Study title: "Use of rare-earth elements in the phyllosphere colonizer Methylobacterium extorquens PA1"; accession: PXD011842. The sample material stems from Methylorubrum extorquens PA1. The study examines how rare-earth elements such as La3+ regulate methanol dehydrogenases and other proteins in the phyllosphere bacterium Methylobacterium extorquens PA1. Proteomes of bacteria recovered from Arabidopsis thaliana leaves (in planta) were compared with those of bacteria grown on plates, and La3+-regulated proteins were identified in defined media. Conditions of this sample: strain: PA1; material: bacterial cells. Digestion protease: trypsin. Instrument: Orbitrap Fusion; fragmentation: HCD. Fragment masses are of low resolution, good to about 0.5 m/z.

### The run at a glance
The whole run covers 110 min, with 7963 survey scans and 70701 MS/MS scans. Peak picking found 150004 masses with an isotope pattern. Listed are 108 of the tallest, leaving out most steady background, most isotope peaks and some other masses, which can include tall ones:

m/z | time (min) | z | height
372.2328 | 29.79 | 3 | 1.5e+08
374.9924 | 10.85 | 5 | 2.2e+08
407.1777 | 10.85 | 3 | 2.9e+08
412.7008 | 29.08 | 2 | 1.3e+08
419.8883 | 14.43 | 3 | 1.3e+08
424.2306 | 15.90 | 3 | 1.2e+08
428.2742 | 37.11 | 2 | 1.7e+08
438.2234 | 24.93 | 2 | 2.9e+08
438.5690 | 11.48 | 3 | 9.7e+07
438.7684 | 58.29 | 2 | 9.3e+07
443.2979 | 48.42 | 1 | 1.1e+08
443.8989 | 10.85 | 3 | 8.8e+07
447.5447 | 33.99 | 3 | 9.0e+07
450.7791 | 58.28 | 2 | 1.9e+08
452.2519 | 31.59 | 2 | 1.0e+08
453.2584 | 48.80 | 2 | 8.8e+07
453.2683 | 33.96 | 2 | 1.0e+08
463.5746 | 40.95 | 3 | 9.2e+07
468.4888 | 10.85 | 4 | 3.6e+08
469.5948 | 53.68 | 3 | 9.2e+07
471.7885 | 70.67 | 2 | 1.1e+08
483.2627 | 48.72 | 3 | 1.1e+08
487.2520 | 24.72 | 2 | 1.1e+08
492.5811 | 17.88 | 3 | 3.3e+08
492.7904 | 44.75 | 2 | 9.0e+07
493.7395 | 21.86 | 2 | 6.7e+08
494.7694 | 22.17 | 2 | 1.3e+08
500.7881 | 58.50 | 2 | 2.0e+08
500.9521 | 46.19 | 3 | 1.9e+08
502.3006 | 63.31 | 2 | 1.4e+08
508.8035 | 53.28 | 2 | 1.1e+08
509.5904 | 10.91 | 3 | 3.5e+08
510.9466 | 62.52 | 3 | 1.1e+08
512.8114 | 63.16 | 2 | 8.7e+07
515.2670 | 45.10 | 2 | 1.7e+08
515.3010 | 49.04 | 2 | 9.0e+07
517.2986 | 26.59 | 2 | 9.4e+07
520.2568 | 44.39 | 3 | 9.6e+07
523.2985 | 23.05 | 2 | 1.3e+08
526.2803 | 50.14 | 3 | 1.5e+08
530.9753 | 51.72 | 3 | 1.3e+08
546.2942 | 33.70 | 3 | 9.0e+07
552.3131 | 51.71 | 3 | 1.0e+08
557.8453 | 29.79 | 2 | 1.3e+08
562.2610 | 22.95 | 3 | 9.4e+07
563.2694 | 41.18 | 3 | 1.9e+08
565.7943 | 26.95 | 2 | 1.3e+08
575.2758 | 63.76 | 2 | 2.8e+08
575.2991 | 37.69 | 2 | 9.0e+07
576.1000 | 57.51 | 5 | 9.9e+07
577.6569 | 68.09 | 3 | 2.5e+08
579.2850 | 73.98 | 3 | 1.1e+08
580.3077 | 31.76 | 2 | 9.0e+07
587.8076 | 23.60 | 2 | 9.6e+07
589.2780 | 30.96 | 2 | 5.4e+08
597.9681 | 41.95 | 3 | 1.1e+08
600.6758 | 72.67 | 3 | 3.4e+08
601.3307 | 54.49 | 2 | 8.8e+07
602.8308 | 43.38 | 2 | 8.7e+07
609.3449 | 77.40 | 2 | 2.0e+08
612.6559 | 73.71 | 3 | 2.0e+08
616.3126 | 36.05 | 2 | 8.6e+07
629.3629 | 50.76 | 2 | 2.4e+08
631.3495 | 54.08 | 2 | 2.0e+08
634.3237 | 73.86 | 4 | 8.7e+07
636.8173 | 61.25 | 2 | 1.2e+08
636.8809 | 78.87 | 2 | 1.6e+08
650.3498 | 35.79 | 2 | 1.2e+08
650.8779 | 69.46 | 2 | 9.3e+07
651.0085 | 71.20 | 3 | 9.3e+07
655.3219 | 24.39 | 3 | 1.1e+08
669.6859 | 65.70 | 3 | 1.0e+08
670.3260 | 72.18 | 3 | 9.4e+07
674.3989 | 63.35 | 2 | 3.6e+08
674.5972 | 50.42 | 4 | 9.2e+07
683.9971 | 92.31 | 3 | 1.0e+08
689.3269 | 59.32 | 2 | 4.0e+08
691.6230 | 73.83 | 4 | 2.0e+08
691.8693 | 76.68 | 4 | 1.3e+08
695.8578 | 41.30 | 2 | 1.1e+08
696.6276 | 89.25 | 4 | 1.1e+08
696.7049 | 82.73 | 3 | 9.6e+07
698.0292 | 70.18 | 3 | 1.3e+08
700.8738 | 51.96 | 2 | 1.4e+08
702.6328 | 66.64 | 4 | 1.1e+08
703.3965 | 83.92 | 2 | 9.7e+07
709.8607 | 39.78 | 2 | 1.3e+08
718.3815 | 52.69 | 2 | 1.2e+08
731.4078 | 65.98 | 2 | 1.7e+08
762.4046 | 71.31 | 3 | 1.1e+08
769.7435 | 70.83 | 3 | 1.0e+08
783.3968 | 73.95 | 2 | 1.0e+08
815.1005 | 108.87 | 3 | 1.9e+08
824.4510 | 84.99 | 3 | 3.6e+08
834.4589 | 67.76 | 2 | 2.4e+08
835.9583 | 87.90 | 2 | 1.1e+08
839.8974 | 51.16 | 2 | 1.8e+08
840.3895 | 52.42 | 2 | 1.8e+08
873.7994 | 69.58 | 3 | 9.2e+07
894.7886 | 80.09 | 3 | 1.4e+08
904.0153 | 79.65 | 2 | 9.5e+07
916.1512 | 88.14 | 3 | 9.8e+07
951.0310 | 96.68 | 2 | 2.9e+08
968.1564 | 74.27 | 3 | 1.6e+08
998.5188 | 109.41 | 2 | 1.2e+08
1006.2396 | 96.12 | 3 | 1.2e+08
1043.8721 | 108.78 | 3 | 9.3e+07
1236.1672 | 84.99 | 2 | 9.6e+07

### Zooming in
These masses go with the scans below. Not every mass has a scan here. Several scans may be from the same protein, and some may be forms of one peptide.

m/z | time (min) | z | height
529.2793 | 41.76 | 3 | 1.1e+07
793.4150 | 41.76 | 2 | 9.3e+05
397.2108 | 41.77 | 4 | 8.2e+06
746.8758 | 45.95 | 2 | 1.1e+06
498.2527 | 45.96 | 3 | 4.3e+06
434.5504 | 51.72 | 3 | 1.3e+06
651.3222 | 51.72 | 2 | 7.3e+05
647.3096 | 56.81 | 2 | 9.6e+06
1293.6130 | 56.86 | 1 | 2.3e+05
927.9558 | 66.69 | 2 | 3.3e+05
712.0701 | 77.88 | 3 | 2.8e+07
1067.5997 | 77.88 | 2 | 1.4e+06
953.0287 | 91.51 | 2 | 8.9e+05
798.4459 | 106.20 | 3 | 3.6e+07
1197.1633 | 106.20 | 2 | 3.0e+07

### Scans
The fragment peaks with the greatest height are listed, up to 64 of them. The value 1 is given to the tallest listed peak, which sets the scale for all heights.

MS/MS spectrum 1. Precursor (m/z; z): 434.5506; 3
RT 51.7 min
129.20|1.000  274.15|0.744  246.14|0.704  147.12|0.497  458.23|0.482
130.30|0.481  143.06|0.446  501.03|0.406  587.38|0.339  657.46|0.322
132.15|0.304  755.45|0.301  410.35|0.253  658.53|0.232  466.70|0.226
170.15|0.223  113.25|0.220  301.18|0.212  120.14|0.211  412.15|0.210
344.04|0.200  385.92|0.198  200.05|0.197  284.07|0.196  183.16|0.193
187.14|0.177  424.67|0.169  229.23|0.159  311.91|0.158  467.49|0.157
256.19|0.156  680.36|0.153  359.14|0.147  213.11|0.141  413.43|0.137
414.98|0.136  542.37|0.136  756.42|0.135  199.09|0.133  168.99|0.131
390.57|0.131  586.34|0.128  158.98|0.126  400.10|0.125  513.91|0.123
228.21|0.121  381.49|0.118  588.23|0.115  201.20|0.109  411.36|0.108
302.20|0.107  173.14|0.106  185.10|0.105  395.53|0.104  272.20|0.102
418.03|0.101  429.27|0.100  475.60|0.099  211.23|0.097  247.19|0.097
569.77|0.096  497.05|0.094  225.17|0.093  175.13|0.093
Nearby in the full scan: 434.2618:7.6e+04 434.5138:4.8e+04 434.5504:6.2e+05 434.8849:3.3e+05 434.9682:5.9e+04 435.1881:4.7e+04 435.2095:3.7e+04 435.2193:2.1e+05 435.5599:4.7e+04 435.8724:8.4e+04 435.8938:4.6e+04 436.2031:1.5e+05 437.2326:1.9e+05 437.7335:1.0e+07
Ranked matches:
- DWDDLAKPDVK: 0.99
Source protein: Sulfate ABC transporter substrate-binding protein (KEC54_03190, A0AAX3WGA7, Methylorubrum extorquens)
Annotated peaks: y1-H2O 129.20 | y1 147.12 | W immonium 158.98 | y2-H2O 228.21 | y2 246.14 | a2 274.15 | b2-H2O 284.07 | y7++ 385.92 | y4 458.23 | y9++ 501.03 | y5 586.34 | y6 657.46

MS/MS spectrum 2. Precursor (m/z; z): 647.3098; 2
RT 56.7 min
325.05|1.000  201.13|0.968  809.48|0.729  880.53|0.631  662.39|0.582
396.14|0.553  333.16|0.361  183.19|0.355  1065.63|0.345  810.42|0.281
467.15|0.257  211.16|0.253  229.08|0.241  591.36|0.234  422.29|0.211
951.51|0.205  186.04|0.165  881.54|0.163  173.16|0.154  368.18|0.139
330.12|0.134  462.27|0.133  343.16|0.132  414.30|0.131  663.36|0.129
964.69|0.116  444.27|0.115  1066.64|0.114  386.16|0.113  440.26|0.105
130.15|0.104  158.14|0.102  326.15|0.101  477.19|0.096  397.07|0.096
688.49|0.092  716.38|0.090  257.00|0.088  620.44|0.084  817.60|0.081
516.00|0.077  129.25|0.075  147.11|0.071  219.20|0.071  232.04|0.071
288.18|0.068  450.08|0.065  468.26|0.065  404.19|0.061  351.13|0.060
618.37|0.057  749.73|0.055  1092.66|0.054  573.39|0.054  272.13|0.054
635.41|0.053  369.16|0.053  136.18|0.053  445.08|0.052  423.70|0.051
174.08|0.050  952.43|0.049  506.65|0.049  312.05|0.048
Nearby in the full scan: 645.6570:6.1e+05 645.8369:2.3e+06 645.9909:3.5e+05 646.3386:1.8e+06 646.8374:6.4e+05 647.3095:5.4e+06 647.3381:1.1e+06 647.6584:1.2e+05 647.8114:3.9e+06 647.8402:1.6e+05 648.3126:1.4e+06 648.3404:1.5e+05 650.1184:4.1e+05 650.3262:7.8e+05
Ranked matches:
- EVNAAFAEEWK: 0.99
Source protein: Sulfate ABC transporter substrate-binding protein (KEC54_03190, A0AAX3WGA7, Methylorubrum extorquens)
Annotated peaks: y1-H2O 129.25 | y1-NH3 130.15 | y1 147.11 | a2 201.13 | b2-H2O 211.16 | b2 229.08 | y2 333.16 | b3 343.16 | b4 414.30 | y3-H2O 444.27 | y3 462.27 | y4-H2O 573.39 | y4 591.36 | y5 662.39 | y5 13C 663.36 | y6 809.48 | y6 13C 810.42 | y7 880.53 | y7 13C 881.54 | y8 951.51 | y8 13C 952.43 | y9 1065.63 | y9 13C 1066.64

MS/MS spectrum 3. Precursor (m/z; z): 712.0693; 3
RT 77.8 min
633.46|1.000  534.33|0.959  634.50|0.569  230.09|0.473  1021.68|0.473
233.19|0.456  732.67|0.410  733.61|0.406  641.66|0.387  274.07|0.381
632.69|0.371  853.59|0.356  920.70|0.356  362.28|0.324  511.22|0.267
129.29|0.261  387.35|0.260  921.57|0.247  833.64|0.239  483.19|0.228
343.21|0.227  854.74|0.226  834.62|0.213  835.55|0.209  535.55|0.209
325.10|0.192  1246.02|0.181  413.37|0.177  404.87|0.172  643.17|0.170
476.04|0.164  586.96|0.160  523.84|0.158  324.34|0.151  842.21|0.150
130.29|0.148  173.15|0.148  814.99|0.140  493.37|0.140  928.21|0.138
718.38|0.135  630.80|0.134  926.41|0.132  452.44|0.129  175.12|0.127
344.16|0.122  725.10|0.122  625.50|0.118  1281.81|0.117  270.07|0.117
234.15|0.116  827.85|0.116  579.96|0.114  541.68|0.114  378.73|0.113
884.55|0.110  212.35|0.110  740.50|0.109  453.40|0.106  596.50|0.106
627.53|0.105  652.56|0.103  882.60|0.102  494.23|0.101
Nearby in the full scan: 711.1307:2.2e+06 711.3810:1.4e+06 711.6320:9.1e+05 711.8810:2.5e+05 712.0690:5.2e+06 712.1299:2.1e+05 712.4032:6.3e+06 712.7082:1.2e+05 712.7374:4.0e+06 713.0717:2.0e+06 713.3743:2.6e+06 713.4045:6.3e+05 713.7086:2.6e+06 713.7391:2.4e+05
Ranked matches:
- TKLPNEGLPYTSTVVFLVR: 0.99
Source protein: Sulfate ABC transporter substrate-binding protein (KEC54_03190, A0AAX3WGA7, Methylorubrum extorquens)
Annotated peaks: y1 175.12 | b2 230.09 | y2 274.07 | b3 343.21 | y3 387.35 | b9++ 476.04 | y4 534.33 | y5 633.46 | y11++ 641.66 | y6 732.67 | b7 740.50 | y7 833.64 | b8 853.59 | b8 13C 854.74 | y8 920.70 | y8 13C 921.57 | y9 1021.68 | y11 1281.81

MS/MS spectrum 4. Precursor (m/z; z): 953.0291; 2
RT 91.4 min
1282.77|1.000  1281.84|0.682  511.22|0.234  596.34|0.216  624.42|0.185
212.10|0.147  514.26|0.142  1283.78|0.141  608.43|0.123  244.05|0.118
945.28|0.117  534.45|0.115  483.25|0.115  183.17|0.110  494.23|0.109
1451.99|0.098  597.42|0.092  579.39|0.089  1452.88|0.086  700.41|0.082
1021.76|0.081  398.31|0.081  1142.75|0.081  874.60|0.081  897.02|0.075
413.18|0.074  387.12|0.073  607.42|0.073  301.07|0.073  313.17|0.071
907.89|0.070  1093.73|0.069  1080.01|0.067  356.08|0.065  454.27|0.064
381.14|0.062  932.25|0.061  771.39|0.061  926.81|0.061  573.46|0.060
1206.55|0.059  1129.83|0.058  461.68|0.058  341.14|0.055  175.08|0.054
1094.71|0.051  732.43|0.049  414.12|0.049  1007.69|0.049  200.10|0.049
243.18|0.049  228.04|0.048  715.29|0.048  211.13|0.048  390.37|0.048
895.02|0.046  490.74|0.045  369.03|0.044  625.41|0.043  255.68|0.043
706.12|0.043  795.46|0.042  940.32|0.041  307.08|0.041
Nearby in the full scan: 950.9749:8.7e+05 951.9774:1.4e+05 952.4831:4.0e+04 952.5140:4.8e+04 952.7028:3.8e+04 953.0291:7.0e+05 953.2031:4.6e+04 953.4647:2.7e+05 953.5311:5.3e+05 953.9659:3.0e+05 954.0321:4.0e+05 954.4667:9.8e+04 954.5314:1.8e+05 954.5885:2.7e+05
Against scan 3, this peptide measures about 229.14 Da lighter. Recurring here: that scan's y1, y4, y6, y9 and y11. Shifted by that mass: that scan's b7 to 511.22 (b5 here), b8 to 624.42 (b6 here).
Ranked matches:
- LPNEGLPYTSTVVFLVR: 0.99
Source protein: Sulfate ABC transporter substrate-binding protein (KEC54_03190, A0AAX3WGA7, Methylorubrum extorquens)
Annotated peaks: y1 175.08 | a2 183.17 | b2 211.13 | b4 454.27 | a5 483.25 | b5-NH3 494.23 | b5 511.22 | y4 534.45 | a6 596.34 | b6-NH3 607.42 | b6 624.42 | b6 13C 625.41 | y6 732.43 | y9 1021.76 | y11 1281.84 | y13 1451.99 | y13 13C 1452.88

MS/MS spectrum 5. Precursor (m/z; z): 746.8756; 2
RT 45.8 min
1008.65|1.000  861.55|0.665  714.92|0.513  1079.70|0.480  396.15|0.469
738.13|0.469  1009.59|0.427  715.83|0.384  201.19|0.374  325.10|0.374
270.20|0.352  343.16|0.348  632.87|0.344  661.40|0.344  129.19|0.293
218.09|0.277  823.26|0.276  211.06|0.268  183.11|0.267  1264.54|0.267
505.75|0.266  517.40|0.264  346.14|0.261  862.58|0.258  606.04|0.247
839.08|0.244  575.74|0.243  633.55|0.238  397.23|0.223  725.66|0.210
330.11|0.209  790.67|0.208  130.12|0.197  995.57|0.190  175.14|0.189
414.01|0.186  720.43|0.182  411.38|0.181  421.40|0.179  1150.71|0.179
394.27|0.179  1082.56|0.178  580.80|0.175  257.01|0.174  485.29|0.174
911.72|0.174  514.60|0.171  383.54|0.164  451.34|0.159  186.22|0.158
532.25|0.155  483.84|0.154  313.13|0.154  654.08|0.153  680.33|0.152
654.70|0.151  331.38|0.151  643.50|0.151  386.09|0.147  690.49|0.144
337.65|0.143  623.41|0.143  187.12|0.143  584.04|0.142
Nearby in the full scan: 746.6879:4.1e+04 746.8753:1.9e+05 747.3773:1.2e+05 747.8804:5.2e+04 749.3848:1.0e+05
Compared with scan 2, this peptide measures about 199.13 Da heavier. Recurring here: scan 2's b3 and b4. Moved by the same mass: that scan's y1 to 346.14 (y3 here), y2 to 532.25 (y4 here), y3 to 661.40 (y5 here), y4 to 790.67 (y6 here), y5 to 861.55 (y7 here).
Ranked matches:
- EVNAAFAEEWKAK: 0.99
Source protein: Sulfate ABC transporter substrate-binding protein (KEC54_03190, A0AAX3WGA7, Methylorubrum extorquens)
Annotated peaks: y1-H2O 129.19 | a2 201.19 | b2-H2O 211.06 | y2 218.09 | b3-H2O 325.10 | b3 343.16 | y3 346.14 | a4 386.09 | b4-H2O or y6++ 396.15 | b4 414.01 | b5 485.29 | y4 532.25 | y10++ 575.74 | y11++ 632.87 | y5 661.40 | parent-H2O++ 738.13 | y6 790.67 | y7 861.55 | y7 13C 862.58 | y8 1008.65 | y8 13C 1009.59 | y9 1079.70 | y10 1150.71 | y11 1264.54

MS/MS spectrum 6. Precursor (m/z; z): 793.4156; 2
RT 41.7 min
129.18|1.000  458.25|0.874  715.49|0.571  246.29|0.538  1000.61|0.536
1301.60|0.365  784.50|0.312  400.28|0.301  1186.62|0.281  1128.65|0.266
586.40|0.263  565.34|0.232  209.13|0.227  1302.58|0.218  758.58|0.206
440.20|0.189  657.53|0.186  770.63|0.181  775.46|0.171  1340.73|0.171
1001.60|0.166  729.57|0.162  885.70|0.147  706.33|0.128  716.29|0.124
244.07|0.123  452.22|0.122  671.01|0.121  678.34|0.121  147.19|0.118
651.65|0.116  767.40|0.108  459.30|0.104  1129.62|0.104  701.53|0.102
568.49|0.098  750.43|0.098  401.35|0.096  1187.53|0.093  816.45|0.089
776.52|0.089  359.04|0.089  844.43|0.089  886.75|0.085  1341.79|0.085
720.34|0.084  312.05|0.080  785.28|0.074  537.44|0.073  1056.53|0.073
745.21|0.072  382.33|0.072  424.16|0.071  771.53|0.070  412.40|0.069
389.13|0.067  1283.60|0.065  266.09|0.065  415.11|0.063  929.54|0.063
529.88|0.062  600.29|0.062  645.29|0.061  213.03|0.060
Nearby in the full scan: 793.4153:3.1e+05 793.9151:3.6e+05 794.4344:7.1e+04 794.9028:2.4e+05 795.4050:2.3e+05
Against scan 1, this peptide measures about 284.19 Da heavier. Recurring here: that scan's y1, y2, y4 and y6.
Ranked matches:
- GVKDWDDLAKPDVK: 0.99
Source protein: Sulfate ABC transporter substrate-binding protein (KEC54_03190, A0AAX3WGA7, Methylorubrum extorquens)
Annotated peaks: a2 129.18 | y1 147.19 | y2 246.29 | b4-H2O 382.33 | b4 400.28 | b4 13C 401.35 | y4 458.25 | y4 13C 459.30 | y5-H2O or b5-H2O 568.49 | b5 or y5 586.40 | y11++ 651.65 | y6 657.53 | b12++ 671.01 | b6 701.53 | y12++ 715.49 | y7 770.63 | y7 13C 771.53 | parent-H2O++ 784.50 | b7 816.45 | y8 885.70 | y8 13C 886.75 | b8 929.54 | y9 1000.61 | y9 13C 1001.60 | b10 1128.65 | b10 13C 1129.62 | y10 1186.62 | y10 13C 1187.53 | y11-H2O 1283.60 | y11 1301.60 | y11 13C 1302.58 | b12 1340.73 | b12 13C 1341.79

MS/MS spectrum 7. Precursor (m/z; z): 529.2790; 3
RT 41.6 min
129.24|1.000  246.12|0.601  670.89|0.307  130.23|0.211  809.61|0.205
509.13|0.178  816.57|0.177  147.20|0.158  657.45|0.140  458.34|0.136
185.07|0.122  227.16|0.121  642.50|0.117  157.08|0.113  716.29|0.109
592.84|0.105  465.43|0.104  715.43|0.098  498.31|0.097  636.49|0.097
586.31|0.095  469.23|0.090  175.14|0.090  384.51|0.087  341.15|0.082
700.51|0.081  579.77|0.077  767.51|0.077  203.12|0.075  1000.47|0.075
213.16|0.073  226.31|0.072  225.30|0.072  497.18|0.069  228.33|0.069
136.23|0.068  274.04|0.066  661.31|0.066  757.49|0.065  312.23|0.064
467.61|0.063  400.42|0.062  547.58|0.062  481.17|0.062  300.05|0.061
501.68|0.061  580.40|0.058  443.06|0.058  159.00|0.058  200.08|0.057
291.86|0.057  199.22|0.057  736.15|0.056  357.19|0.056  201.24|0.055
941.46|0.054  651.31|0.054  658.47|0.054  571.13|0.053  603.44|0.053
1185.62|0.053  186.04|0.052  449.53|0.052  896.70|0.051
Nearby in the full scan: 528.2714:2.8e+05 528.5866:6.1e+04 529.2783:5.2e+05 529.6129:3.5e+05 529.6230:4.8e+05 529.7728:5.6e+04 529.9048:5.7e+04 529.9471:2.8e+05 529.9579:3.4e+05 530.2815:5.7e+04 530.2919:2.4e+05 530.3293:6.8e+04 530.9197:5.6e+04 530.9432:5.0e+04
Same neutral mass as scan 6, at another charge and at about the same time. The peaks in common include scan 6's b7, b12++, y1, y2, y4, y6, y11++ and y12++.
Ranked matches:
- GVKDWDDLAKPDVK: 0.99
Source protein: Sulfate ABC transporter substrate-binding protein (KEC54_03190, A0AAX3WGA7, Methylorubrum extorquens)
Annotated peaks: a2 or y1-H2O 129.24 | y1 147.20 | b2 157.08 | W immonium 159.00 | y2 246.12 | y4 458.34 | b8++ 465.43 | y5 or b5 586.31 | y11-H2O++ 642.50 | y11++ 651.31 | y6 657.45 | y6 13C 658.47 | b12++ 670.89 | y12++ 715.43 | b7 816.57

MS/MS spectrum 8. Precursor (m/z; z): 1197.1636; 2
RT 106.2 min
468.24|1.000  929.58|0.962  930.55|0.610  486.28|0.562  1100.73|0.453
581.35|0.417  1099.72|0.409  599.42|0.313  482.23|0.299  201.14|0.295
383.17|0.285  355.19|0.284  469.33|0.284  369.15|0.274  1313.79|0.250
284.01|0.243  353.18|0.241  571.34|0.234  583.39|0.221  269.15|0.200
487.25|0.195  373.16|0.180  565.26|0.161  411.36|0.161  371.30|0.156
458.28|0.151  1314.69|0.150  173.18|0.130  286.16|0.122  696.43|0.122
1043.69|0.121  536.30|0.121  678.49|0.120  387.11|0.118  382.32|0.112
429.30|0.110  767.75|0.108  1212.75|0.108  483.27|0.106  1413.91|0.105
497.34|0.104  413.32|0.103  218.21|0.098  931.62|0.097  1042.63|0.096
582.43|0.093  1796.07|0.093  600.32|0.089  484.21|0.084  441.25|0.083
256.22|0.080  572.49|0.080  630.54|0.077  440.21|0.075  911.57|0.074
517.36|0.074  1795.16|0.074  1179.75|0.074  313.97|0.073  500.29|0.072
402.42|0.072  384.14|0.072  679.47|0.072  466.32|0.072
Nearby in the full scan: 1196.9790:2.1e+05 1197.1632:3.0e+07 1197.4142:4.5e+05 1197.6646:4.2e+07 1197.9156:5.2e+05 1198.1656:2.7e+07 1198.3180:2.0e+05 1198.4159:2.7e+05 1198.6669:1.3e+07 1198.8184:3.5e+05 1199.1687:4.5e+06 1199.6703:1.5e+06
Ranked matches:
- TVIDGIPADVVTLGIPSDIDAIAK: 0.99
Source protein: Sulfate ABC transporter substrate-binding protein (KEC54_03190, A0AAX3WGA7, Methylorubrum extorquens)
Annotated peaks: a2 173.18 | b2 201.14 | y2 218.21 | a3 286.16 | y4 402.42 | b4-H2O 411.36 | b4 429.30 | a5 458.28 | b5-H2O 468.24 | b5-H2O 13C 469.33 | b5 486.28 | b5 13C 487.25 | y5-NH3 500.29 | y5 517.36 | a6 571.34 | b6-H2O 581.35 | b6-H2O 13C 582.43 | b6 599.42 | b6 13C 600.32 | y6 630.54 | b7-H2O 678.49 | b7 696.43 | y9-H2O 911.57 | y9 929.58 | y9 13C 930.55 | y10 1042.63 | y11 1099.72 | y12 1212.75 | y13 1313.79 | y13 13C 1314.69 | y18 1795.16 | y18 13C 1796.07

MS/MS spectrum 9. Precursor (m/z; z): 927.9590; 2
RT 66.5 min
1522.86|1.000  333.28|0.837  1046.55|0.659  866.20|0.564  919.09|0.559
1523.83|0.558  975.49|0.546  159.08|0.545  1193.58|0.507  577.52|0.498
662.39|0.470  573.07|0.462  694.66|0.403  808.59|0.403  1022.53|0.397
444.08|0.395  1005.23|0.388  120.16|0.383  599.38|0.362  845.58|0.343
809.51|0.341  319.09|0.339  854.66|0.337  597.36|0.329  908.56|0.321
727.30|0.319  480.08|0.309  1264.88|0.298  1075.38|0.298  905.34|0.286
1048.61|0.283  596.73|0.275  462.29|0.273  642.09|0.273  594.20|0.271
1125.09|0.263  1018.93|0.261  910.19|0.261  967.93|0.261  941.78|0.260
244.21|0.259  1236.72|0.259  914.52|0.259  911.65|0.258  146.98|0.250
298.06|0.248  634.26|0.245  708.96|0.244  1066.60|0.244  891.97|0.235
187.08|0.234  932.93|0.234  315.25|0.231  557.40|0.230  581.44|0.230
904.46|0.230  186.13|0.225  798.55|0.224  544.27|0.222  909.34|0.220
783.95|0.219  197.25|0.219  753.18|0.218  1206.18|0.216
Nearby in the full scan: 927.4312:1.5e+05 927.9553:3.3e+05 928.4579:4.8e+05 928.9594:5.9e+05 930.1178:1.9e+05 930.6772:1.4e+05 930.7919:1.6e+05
Compared with scan 2, this peptide measures about 561.30 Da heavier. Recurring here: that scan's y1, y2, y3 and y5. Shifted by that mass: scan 2's b3 to 904.46 (b7 here), b4 to 975.49 (b8 here).
Ranked matches:
- ELYREVNAAFAEEWK: 0.85
Source protein: Sulfate ABC transporter substrate-binding protein (KEC54_03190, A0AAX3WGA7, Methylorubrum extorquens)
Annotated peaks: F immonium 120.16 | y1 146.98 | W immonium 159.08 | y2-H2O 315.25 | y2 333.28 | y3 462.29 | b4-H2O 544.27 | b10++ 597.36 | y5 662.39 | b7 904.46 | parent-H2O++ 919.09 | b8 975.49 | b9 1046.55 | y9-NH3 1048.61 | b10 1193.58 | a11 1236.72 | b11 1264.88 | b13 1522.86 | b13 13C 1523.83

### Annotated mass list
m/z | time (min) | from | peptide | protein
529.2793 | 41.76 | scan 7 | GVKDWDDLAKPDVK | Sulfate ABC transporter substrate-binding protein (A0AAX3WGA7)
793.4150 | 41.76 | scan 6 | GVKDWDDLAKPDVK | Sulfate ABC transporter substrate-binding protein (A0AAX3WGA7)
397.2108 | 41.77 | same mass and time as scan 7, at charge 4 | GVKDWDDLAKPDVK | Sulfate ABC transporter substrate-binding protein (A0AAX3WGA7)
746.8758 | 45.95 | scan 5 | EVNAAFAEEWKAK | Sulfate ABC transporter substrate-binding protein (A0AAX3WGA7)
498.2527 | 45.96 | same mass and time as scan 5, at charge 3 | EVNAAFAEEWKAK | Sulfate ABC transporter substrate-binding protein (A0AAX3WGA7)
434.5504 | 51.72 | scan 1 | DWDDLAKPDVK | Sulfate ABC transporter substrate-binding protein (A0AAX3WGA7)
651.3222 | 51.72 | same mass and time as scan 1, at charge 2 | DWDDLAKPDVK | Sulfate ABC transporter substrate-binding protein (A0AAX3WGA7)
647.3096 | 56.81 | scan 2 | EVNAAFAEEWK | Sulfate ABC transporter substrate-binding protein (A0AAX3WGA7)
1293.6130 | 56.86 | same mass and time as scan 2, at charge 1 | EVNAAFAEEWK | Sulfate ABC transporter substrate-binding protein (A0AAX3WGA7)
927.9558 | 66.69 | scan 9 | ELYREVNAAFAEEWK | Sulfate ABC transporter substrate-binding protein (A0AAX3WGA7)
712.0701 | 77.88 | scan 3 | TKLPNEGLPYTSTVVFLVR | Sulfate ABC transporter substrate-binding protein (A0AAX3WGA7)
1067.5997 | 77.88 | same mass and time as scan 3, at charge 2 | TKLPNEGLPYTSTVVFLVR | Sulfate ABC transporter substrate-binding protein (A0AAX3WGA7)
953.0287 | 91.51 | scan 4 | LPNEGLPYTSTVVFLVR | Sulfate ABC transporter substrate-binding protein (A0AAX3WGA7)
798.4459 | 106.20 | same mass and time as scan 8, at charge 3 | TVIDGIPADVVTLGIPSDIDAIAK | Sulfate ABC transporter substrate-binding protein (A0AAX3WGA7)
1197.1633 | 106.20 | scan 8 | TVIDGIPADVVTLGIPSDIDAIAK | Sulfate ABC transporter substrate-binding protein (A0AAX3WGA7)

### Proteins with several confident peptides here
- Scans 1, 2, 3, 4, 5, 6, 7, 8 and 9: 8 peptides of Sulfate ABC transporter substrate-binding protein (KEC54_03190, A0AAX3WGA7, Methylorubrum extorquens). These scans cover residues 56-72, 92-115, 126-144 and 150-163 of its 355 residues.